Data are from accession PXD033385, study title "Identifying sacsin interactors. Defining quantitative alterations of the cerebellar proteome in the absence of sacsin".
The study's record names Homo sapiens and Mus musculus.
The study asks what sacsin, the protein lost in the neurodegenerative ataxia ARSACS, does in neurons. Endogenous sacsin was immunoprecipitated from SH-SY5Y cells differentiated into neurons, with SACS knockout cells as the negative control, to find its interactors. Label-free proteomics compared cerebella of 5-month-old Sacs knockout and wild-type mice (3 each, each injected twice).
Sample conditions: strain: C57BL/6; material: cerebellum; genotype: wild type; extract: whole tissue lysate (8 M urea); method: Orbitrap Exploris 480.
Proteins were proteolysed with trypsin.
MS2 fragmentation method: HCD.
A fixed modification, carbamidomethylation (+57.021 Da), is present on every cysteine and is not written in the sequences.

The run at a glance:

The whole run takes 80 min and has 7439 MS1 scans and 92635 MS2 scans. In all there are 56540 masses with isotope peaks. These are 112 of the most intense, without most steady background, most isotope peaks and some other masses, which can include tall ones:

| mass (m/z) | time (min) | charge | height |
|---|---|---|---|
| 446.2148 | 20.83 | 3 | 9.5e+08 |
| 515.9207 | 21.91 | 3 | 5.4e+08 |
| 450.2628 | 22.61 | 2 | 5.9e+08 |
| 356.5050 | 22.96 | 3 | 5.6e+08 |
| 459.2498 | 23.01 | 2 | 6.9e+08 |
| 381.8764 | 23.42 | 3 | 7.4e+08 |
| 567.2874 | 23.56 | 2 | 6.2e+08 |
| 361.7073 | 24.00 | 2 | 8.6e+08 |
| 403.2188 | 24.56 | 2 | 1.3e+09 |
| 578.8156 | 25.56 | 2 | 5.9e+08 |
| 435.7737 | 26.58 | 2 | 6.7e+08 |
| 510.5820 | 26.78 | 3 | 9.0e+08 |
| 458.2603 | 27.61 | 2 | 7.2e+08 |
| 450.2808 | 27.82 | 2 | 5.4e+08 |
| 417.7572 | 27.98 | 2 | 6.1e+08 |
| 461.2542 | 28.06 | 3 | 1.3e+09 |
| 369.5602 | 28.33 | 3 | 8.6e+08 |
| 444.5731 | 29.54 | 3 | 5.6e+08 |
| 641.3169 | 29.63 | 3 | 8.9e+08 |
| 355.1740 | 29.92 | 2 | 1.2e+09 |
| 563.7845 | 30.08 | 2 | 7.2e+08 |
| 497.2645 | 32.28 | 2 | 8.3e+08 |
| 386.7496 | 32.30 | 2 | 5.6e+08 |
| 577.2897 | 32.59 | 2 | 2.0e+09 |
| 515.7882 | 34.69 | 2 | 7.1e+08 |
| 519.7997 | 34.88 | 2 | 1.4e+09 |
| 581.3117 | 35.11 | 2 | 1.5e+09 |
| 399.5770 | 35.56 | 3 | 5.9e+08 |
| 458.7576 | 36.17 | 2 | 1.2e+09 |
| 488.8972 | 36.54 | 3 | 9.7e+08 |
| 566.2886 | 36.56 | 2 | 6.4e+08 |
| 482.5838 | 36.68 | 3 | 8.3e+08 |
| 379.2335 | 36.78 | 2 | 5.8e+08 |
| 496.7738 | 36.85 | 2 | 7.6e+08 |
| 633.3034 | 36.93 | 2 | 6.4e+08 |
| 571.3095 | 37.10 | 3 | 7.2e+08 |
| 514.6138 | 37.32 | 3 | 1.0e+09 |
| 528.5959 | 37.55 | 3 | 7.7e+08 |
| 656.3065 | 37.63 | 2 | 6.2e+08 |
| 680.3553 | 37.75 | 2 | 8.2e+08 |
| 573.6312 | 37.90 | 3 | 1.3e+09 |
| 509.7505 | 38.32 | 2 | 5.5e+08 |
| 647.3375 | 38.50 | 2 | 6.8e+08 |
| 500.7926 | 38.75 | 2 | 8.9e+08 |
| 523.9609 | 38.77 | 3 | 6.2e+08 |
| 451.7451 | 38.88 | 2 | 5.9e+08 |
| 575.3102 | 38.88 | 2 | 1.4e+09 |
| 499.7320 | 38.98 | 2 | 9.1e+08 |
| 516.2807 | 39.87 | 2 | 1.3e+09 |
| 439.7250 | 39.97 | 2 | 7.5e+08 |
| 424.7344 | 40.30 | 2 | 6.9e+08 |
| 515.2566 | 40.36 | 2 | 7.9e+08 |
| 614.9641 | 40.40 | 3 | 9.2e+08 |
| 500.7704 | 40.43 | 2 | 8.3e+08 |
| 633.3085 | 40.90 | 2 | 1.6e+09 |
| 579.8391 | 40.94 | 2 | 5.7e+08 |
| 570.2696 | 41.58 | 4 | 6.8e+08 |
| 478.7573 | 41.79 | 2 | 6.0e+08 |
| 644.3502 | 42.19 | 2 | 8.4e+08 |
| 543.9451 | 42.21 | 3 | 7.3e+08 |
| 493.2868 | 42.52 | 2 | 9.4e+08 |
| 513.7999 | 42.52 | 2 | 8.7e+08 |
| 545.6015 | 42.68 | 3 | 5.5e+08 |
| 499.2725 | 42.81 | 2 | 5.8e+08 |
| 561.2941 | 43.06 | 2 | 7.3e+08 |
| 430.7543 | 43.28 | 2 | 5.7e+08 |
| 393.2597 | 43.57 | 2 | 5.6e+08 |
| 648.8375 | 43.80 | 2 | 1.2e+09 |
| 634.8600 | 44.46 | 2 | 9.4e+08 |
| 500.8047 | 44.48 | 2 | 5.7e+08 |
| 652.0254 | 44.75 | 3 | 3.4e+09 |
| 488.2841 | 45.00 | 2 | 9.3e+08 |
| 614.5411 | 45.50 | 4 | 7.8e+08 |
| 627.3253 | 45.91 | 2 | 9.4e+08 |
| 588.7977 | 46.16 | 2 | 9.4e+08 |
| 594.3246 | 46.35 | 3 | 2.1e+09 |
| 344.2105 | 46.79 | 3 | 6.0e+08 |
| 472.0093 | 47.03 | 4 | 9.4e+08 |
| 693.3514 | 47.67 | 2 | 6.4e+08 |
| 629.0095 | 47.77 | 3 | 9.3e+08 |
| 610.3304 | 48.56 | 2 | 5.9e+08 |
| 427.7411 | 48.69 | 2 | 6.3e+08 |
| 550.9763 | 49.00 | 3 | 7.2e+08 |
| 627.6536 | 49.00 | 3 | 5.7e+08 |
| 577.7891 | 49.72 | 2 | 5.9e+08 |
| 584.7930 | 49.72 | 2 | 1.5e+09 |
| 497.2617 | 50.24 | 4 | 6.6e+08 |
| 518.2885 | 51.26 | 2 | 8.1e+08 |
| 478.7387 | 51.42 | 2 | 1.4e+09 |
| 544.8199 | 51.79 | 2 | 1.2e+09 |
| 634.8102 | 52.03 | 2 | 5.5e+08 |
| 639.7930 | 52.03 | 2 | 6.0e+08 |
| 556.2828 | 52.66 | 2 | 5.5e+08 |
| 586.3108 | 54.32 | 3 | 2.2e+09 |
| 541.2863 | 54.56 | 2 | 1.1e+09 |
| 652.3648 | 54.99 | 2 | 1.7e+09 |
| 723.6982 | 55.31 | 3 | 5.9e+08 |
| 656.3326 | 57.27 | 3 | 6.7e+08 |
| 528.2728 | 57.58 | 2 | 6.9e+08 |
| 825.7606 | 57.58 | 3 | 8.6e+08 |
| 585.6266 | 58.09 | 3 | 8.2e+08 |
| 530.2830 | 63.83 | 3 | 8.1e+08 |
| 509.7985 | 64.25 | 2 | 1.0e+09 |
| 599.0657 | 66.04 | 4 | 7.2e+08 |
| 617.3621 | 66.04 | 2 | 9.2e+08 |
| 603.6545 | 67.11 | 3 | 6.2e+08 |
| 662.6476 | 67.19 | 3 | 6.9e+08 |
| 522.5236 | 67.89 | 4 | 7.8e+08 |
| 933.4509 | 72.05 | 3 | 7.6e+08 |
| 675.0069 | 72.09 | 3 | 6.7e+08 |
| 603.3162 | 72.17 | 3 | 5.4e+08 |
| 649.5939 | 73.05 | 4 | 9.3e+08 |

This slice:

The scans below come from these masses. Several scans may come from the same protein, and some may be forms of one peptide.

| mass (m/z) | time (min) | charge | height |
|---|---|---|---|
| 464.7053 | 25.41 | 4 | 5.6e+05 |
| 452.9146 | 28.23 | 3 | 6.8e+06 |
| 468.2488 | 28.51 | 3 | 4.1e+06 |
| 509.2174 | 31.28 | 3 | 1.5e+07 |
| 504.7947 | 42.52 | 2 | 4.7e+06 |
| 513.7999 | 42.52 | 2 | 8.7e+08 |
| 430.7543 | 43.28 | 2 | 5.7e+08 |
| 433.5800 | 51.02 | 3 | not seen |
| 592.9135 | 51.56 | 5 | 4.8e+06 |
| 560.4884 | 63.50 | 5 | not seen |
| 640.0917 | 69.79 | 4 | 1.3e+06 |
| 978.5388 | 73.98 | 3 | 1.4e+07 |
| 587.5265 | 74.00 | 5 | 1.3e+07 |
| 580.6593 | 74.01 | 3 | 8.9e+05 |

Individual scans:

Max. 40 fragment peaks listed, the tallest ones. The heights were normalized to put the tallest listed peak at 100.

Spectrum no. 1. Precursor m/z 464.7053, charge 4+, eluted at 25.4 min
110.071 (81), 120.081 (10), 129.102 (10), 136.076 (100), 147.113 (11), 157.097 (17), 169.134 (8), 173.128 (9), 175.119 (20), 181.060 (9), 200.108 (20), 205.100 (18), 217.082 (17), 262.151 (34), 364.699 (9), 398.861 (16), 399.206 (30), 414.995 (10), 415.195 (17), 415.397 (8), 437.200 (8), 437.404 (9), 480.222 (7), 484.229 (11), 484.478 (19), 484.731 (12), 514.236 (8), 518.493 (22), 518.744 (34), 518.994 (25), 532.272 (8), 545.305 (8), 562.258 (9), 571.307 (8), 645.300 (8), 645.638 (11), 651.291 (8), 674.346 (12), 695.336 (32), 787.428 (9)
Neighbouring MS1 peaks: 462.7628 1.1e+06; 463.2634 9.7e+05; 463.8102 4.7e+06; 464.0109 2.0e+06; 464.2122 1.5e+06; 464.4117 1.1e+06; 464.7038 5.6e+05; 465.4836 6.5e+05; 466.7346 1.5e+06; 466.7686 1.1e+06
Match: LMADNYEDDHFRSSR
Match probability: 60%
Source protein: ELKS/Rab6-interacting/CAST family member 1 (Erc1, Q99MI1), if the peptide is right
Matched peaks:
110.07: immonium H
120.08: immonium F
136.08: immonium Y
175.12: y1
262.15: y2

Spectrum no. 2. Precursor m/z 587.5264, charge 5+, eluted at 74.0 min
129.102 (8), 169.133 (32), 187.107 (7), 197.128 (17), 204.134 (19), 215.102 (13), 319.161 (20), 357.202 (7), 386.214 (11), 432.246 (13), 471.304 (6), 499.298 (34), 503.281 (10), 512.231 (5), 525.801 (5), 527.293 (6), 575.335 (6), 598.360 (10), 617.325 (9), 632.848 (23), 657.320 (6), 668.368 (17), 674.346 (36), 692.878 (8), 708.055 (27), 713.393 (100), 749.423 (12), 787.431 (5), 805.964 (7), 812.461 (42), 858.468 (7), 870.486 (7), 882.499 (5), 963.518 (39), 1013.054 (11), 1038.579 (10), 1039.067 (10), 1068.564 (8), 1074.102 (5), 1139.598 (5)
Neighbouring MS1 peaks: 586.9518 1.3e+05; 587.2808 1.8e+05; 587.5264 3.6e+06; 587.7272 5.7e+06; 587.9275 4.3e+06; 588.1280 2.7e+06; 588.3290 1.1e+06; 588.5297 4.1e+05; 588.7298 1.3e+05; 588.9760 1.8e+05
Match: RTGAIVDVPVGEELLGRVVDALGNAIDGK
Match probability: 99%
Source protein: ATP synthase F(1) complex subunit alpha, mitochondrial (Atp5f1a, Q03265)
Matched peaks:
129.10: y1-H2O
169.13: internal-VP-CO
187.11: y2-NH3
197.13: internal-VP
204.13: y2
215.10: internal-VD
319.16: y3
357.20: b7 2+
386.21: b4
432.25: y4
471.30: a5
499.30: b5
503.28: y5
512.23: internal-PVGEE
617.33: y6
657.32: y7-NH3
674.35: y7
692.88: y14 2+
708.06: y21 3+
713.39: b7
749.42: y15 2+
787.43: y8
805.96: y16 2+
812.46: b8
858.47: y9
870.49: y17 2+
963.52: y19 2+
1013.05: y20 2+
1038.58: b20 2+
1074.10: b21 2+

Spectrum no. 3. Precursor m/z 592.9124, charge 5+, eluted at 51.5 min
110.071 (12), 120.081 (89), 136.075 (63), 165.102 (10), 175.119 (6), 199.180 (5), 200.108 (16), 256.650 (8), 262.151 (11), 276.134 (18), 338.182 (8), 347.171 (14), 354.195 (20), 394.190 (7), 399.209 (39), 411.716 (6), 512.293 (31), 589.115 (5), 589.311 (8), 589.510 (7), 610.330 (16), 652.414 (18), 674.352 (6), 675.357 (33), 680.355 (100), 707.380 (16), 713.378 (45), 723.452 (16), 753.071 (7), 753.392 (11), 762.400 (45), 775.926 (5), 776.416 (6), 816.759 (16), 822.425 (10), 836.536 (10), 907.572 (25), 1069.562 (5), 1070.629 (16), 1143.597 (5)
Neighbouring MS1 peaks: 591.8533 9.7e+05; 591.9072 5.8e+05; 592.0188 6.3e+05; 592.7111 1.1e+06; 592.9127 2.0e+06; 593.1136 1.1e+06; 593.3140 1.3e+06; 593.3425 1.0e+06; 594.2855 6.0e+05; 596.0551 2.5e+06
Match: Q[+0.9840]MSLLLRRPPGREAYPGDVFYLHSR as its M+1 isotope
Match probability: 80%
Close rivals: QMSLLLRRPPGREAYPGDVFYLHSR as its M+2 isotope, 5%
The 1 Da shift has two readings: isotope or deamidation.
Source protein: ATP synthase F(1) complex subunit alpha, mitochondrial (Atp5f1a, Q03265)
Matched peaks (first sequence):
110.07: immonium H
120.08: immonium F
136.08: immonium Y
175.12: y1
200.11: y3 2+
256.65: y4 2+
262.15: y2
338.18: y5 2+
399.21: y3
411.72: y6 2+
512.29: y4
589.12: precursor-H2O 5+
589.31: precursor-NH3 5+
589.51: precursor-NH3 5+ isotope
675.36: y5
680.36: b18 3+
713.38: b19 3+
762.40: b20 3+
816.76: b21 3+
822.43: y6
1069.56: b19 2+

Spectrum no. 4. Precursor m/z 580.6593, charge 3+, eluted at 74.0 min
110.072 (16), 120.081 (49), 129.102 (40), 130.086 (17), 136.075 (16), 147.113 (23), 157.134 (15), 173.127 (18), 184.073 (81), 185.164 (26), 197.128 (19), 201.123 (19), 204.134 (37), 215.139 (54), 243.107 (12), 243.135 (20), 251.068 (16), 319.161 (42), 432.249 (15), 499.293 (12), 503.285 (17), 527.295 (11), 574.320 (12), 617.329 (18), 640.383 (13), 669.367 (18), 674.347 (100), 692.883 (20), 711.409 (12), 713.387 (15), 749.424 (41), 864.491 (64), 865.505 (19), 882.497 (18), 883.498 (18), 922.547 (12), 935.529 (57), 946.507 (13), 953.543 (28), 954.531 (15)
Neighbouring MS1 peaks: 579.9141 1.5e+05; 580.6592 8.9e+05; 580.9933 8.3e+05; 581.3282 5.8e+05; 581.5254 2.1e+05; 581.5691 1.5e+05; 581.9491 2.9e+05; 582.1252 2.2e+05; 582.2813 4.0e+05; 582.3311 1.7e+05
Compared with scan 2, this peptide measures about 1193.64 Da lighter. Recurring here: that scan's y2, y3, y4, y5, y6, y7, y14 2+ and y15 2+.
Match: ELLGRVVDALGNAIDGK
Match probability: 99%
Source protein: ATP synthase F(1) complex subunit alpha, mitochondrial (Atp5f1a, Q03265)
Matched peaks:
129.10: y1-H2O
130.09: y1-NH3
147.11: y1
204.13: y2
215.14: a2
243.11: internal-GNA
243.14: b2
319.16: y3
432.25: y4
503.29: y5
617.33: y6
674.35: y7
692.88: y14 2+
711.41: b14 2+
749.42: y15 2+
864.49: b8-H2O
882.50: b8
883.50: b8 isotope
935.53: b9-H2O
953.54: b9

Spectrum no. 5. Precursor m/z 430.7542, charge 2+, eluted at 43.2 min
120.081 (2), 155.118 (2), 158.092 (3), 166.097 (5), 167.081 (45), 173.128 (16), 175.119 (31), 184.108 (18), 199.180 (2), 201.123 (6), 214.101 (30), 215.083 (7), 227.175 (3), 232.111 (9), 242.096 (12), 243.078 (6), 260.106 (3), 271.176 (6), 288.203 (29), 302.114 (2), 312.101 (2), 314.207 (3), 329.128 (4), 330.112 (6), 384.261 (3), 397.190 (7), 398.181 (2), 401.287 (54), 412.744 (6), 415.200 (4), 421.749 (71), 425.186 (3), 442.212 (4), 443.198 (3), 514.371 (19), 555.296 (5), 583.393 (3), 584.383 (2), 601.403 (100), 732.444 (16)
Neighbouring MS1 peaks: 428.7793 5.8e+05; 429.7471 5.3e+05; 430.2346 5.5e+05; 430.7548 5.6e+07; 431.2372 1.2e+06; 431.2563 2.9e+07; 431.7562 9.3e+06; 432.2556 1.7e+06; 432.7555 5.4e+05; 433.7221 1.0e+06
Match: QMSLLLR
Match probability: 99%
Source protein: ATP synthase F(1) complex subunit alpha, mitochondrial (Atp5f1a, Q03265)
Matched peaks:
158.09: y1-NH3
173.13: internal-SL-CO
175.12: y1
199.18: internal-LL-CO
201.12: internal-SL
227.18: internal-LL
232.11: a2
242.10: b2-H2O
243.08: b2-NH3
260.11: b2
271.18: y2-NH3
288.20: y2
314.21: internal-SLL
329.13: b3-H2O
330.11: b3-NH3
384.26: y3-NH3
401.29: y3
421.75: precursor-H2O 2+
442.21: b4-H2O
443.20: b4-NH3
514.37: y4
555.30: b5-H2O
583.39: y5-H2O
601.40: y5
732.44: y6

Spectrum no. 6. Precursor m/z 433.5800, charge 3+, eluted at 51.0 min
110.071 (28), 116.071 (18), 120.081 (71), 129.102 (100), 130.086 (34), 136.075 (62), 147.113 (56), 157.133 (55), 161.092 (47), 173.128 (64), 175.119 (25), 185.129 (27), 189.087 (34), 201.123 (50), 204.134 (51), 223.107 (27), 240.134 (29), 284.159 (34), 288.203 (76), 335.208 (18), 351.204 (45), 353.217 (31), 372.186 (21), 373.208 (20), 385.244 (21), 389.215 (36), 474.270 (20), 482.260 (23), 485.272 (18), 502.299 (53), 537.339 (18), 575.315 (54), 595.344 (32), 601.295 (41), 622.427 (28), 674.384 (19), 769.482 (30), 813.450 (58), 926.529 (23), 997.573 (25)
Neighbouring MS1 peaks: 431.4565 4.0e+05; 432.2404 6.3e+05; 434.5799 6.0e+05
Match: TSIAIDT[-18.0106]IINQK
Match probability: 60%
Close rivals: TSIAID[-18.0106]TIINQK, 30%
The site of the modification is ambiguous.
Source protein: ATP synthase F(1) complex subunit alpha, mitochondrial (Atp5f1a, Q03265)
Matched peaks (first sequence):
129.10: y1-H2O
130.09: y1-NH3
147.11: y1
161.09: a2
189.09: b2
284.16: b3-H2O
372.19: y3-NH3
373.21: b4
385.24: internal-SIAI
389.22: y3
485.27: y4-NH3
502.30: y4
813.45: y7
926.53: y8
997.57: y9

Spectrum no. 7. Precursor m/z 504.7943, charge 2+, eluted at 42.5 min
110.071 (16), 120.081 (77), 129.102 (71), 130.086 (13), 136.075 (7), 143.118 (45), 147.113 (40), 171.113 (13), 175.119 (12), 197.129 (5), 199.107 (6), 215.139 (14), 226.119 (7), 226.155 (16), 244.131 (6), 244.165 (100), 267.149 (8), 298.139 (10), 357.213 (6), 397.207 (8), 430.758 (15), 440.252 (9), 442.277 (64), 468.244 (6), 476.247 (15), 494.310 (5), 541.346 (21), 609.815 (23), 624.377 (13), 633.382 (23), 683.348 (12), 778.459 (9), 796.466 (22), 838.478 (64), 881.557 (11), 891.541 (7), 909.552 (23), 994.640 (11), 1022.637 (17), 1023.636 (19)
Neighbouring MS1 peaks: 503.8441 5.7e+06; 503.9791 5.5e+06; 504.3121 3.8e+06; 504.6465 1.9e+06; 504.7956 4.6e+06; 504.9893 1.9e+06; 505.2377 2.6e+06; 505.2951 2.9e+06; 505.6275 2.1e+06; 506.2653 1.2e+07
Match: AVDS[-18.0106]LVPIGR
Match probability: 20%
Close rivals: AVD[-18.0106]SLVPIGR, 15%
The site of the modification is ambiguous.
Source protein: ATP synthase F(1) complex subunit alpha, mitochondrial (Atp5f1a, Q03265), if the peptide is right
Matched peaks (first sequence):
143.12: a2
171.11: b2
175.12: y1
298.14: internal-DS[-18.0106]L
397.21: internal-VDS[-18.0106]L
440.25: a5
442.28: y4
468.24: b5
541.35: y5
838.48: y8

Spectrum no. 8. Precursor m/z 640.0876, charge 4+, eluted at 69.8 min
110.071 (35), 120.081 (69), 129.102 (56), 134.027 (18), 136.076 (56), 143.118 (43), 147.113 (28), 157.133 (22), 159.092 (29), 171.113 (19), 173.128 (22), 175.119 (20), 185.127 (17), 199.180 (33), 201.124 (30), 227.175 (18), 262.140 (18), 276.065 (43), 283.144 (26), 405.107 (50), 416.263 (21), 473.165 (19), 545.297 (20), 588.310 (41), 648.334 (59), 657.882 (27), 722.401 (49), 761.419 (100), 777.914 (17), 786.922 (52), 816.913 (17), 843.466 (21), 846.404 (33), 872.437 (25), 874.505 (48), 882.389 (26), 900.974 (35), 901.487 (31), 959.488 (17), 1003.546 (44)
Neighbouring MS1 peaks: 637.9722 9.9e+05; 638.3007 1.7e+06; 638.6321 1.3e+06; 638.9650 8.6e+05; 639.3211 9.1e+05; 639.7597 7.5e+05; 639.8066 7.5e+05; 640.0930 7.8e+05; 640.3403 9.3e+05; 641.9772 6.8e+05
Match: ILGADTSVDLEETGRVLSIGDGIAR
Match probability: 90%
Source protein: ATP synthase F(1) complex subunit alpha, mitochondrial (Atp5f1a, Q03265)
Matched peaks:
175.12: y1
199.18: a2
227.18: b2
416.26: y4
588.31: y6
657.88: y13 2+
722.40: y14 2+
777.91: y15-H2O 2+
786.92: y15 2+
843.47: y16 2+
872.44: b9
900.97: y17 2+

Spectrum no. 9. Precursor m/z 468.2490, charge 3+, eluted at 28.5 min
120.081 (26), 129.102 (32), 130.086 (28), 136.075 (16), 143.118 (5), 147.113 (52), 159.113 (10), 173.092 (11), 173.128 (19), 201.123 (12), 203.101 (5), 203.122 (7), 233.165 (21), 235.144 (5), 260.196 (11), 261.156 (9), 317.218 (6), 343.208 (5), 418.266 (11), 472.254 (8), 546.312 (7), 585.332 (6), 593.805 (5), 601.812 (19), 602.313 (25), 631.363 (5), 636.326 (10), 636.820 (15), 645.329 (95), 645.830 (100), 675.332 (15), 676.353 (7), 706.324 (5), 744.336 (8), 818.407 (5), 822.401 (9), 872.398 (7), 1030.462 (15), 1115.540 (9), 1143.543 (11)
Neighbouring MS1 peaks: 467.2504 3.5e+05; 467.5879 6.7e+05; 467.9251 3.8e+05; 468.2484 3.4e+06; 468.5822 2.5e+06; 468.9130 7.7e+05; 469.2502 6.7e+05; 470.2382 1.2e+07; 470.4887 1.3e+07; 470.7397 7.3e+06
Match: ISVREPM[+15.9949]QT[+27.9949]GIK
Match probability: 45%
Source protein: ATP synthase F(1) complex subunit alpha, mitochondrial (Atp5f1a, Q03265), if the peptide is right
Matched peaks:
129.10: y1-H2O
130.09: y1-NH3
147.11: y1
159.11: y3 2+
173.13: a2
201.12: b2
260.20: y2
317.22: y3
343.21: internal-SVR
472.25: internal-SVRE
585.33: b5
601.81: y10 2+
602.31: y10 2+ isotope
636.33: y11-H2O 2+
636.82: y11-NH3 2+
645.33: y11 2+
645.83: y11 2+ isotope
818.41: y7
1143.54: b10

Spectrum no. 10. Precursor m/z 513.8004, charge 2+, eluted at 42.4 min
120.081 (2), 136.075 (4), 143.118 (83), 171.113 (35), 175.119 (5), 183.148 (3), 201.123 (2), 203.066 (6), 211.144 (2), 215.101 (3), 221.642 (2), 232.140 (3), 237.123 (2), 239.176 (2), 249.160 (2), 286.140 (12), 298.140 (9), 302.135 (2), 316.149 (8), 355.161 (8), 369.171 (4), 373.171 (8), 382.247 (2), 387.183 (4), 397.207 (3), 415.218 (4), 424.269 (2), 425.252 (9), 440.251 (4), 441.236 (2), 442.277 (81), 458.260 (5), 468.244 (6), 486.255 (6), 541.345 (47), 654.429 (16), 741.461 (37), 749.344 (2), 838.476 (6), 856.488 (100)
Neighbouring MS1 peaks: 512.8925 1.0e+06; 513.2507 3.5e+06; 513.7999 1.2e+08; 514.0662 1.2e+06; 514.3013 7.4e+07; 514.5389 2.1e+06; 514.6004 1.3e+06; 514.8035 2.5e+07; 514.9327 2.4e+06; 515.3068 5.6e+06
Match: AVDSLVPIGR
Match probability: 99%
Source protein: ATP synthase F(1) complex subunit alpha, mitochondrial (Atp5f1a, Q03265)
Matched peaks:
143.12: a2
171.11: b2
175.12: y1
183.15: internal-PI-CO
201.12: internal-SL
203.07: internal-DS
211.14: internal-PI
215.10: internal-VD
232.14: y2
286.14: b3
298.14: internal-DSL-H2O
302.14: internal-VDS
316.15: internal-DSL
355.16: b4-H2O
373.17: b4
415.22: internal-VDSL
424.27: y4-H2O
425.25: y4-NH3
442.28: y4
458.26: a5
468.24: b5-H2O
486.26: b5
541.35: y5
654.43: y6
741.46: y7
838.48: y8-H2O
856.49: y8

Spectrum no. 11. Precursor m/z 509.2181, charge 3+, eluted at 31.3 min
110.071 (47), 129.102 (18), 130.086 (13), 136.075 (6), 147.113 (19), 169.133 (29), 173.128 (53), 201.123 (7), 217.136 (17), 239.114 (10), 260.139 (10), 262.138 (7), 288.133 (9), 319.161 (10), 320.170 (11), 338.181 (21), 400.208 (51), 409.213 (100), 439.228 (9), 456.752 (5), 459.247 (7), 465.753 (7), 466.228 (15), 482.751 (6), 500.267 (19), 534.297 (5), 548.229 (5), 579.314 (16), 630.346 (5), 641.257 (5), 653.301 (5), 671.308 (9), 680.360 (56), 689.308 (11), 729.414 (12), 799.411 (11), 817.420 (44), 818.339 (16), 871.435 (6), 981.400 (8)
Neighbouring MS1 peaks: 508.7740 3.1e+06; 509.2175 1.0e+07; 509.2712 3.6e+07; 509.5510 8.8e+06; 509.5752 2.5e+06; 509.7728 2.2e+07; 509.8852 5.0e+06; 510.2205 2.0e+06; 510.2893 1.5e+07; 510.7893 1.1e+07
Match: LMADNYEDDHFR
Match probability: 99%
Source protein: ELKS/Rab6-interacting/CAST family member 1 (Erc1, Q99MI1)
Matched peaks:
110.07: immonium H
136.08: immonium Y
217.14: a2
459.25: y3
548.23: y8 2+
641.26: y10 2+
689.31: y5
818.34: y6
981.40: y7
Probably co-isolated: SLHTLFGDK (2+), giving y1 147.11, b2 201.12, y2 262.14, y3 319.16, b3 338.18, b4 439.23, y4 466.23, y5 579.31, y6 680.36, y7 817.42, b8 871.44

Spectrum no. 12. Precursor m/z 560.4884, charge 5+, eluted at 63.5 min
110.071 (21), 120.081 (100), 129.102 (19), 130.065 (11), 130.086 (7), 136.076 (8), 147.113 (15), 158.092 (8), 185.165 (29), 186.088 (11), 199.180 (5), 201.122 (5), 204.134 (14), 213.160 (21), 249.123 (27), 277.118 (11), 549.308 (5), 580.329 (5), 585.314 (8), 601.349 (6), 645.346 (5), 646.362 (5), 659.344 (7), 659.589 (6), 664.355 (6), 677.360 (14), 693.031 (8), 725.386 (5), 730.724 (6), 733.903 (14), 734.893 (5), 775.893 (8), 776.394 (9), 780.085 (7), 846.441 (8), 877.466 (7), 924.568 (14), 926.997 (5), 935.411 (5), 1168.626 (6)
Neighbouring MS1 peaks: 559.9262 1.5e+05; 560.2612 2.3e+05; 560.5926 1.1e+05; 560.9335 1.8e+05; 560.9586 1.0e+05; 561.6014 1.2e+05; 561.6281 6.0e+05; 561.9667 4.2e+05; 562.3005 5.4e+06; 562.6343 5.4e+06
Match: FENAFLSHVISQHQ[+0.9840]SLLGNIRSDGK
Match probability: 40%
Close rivals: FENAFLSHVISQ[+0.9840]HQSLLGNIRSDGK, 35%; FEN[+0.9840]AFLSHVISQHQSLLGNIRSDGK, 5%
The site of the modification is ambiguous.
Source protein: ATP synthase F(1) complex subunit alpha, mitochondrial (Atp5f1a, Q03265)
Matched peaks (first sequence):
110.07: immonium H
120.08: immonium F
129.10: y1-H2O
130.09: y1-NH3
147.11: y1
158.09: internal-NA-CO
185.17: internal-VI-CO
186.09: internal-NA
201.12: internal-LS
204.13: y2
213.16: internal-VI
249.12: a2
277.12: b2
580.33: y11 2+
585.31: y16 3+
693.03: y19 3+
730.72: y20 3+
846.44: y8
877.47: y16 2+
927.00: y17 2+

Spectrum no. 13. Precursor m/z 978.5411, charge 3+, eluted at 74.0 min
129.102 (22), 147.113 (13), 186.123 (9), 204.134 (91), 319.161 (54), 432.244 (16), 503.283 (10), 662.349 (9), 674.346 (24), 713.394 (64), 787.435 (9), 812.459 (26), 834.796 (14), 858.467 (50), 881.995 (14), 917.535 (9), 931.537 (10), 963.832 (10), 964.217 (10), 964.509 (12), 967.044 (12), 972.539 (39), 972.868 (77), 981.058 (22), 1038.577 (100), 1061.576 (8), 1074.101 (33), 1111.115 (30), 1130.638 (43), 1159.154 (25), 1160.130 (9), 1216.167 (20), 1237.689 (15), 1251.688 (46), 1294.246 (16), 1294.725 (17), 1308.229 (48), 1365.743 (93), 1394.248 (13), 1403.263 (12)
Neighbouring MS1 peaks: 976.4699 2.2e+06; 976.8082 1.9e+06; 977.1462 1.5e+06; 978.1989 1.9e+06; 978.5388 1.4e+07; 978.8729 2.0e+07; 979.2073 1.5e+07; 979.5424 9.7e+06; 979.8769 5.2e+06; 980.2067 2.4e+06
Same neutral mass as scan 2, in a different charge state and at about the same time. The peaks in common include that scan's b21 2+, y2, y3, y4, y5, y7, y8 and y9.
Match: RTGAIVDVPVGEELLGRVVDALGNAIDGK
Match probability: 99%
Source protein: ATP synthase F(1) complex subunit alpha, mitochondrial (Atp5f1a, Q03265)
Matched peaks:
129.10: y1-H2O
147.11: y1
186.12: y2-H2O
204.13: y2
319.16: y3
432.24: y4
503.28: y5
662.35: b13 2+
674.35: y7
713.39: b7
787.44: y8
812.46: b8
858.47: y9
882.00: b17 2+
931.54: b18 2+
972.54: precursor-H2O 3+
972.87: precursor-NH3 3+
981.06: b19 2+
1038.58: b20 2+
1061.58: y21 2+
1074.10: b21 2+
1111.12: y22 2+
1130.64: b22 2+
1159.15: b23 2+
1216.17: b24 2+
1251.69: b25 2+
1308.23: b26 2+
1365.74: b27 2+
1394.25: b28 2+

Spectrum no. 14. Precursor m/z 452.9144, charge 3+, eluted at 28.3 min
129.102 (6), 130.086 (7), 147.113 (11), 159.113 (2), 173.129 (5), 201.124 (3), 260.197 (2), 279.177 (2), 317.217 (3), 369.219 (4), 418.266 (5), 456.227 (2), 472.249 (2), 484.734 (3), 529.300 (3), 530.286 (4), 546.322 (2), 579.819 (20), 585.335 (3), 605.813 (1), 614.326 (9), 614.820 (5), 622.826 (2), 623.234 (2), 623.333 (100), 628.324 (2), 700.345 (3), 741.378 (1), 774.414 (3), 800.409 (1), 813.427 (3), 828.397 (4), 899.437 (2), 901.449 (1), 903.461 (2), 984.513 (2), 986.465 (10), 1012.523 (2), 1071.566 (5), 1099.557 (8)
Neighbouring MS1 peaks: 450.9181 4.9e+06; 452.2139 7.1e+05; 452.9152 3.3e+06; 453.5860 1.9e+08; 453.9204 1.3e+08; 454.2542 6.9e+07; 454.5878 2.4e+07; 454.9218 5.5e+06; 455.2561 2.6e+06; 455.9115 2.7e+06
Match: ISVRE[-18.0106]PM[+15.9949]QTGIK
Match probability: 55%
Close rivals: ISVRE[-18.0106]P[+15.9949]MQTGIK, 5%; IS[-18.0106]VREPM[+15.9949]QTGIK, 5%
The site of the modification is ambiguous.
Source protein: ATP synthase F(1) complex subunit alpha, mitochondrial (Atp5f1a, Q03265), if the peptide is right
Matched peaks (first sequence):
129.10: y1-H2O
130.09: y1-NH3
147.11: y1
159.11: y3 2+
173.13: a2
201.12: b2
260.20: y2
317.22: y3
418.27: y4
529.30: y5-NH3
546.32: y5
605.81: b11 2+
901.45: y8

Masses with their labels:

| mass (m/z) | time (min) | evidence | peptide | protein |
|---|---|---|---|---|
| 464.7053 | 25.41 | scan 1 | LMADNYEDDHFRSSR (uncertain) | Erc1, if the peptide is right |
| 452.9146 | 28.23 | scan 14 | ISVRE[-18.0106]PM[+15.9949]QTGIK (uncertain) | Atp5f1a, if the peptide is right |
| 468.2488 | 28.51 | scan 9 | ISVREPM[+15.9949]QT[+27.9949]GIK (only a guess) | Atp5f1a, if the peptide is right |
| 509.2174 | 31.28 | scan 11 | LMADNYEDDHFR | Erc1 |
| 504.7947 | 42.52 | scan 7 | AVDS[-18.0106]LVPIGR (only a guess) | Atp5f1a, if the peptide is right |
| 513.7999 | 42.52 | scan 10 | AVDSLVPIGR | Atp5f1a |
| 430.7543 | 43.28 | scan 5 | QMSLLLR | Atp5f1a |
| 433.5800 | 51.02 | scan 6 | TSIAIDT[-18.0106]IINQK (site uncertain) | Atp5f1a |
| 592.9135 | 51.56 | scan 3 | Q[+0.9840]MSLLLRRPPGREAYPGDVFYLHSR as its M+1 isotope (uncertain) | Atp5f1a |
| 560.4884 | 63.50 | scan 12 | FENAFLSHVISQHQ[+0.9840]SLLGNIRSDGK (site uncertain) | Atp5f1a |
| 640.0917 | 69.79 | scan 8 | ILGADTSVDLEETGRVLSIGDGIAR | Atp5f1a |
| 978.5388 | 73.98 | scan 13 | RTGAIVDVPVGEELLGRVVDALGNAIDGK | Atp5f1a |
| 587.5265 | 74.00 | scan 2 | RTGAIVDVPVGEELLGRVVDALGNAIDGK | Atp5f1a |
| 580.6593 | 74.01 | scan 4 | ELLGRVVDALGNAIDGK | Atp5f1a |

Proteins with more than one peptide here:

- Scans 2, 3, 4, 5, 6, 8, 10, 12 and 13: 8 peptides of ATP synthase F(1) complex subunit alpha, mitochondrial (Atp5f1a, Q03265). These scans cover residues 59-83, 133-161, 195-204, 219-230, 323-347 and 507-531 of its 553 residues. Scans 7, 9 and 14 may belong here too.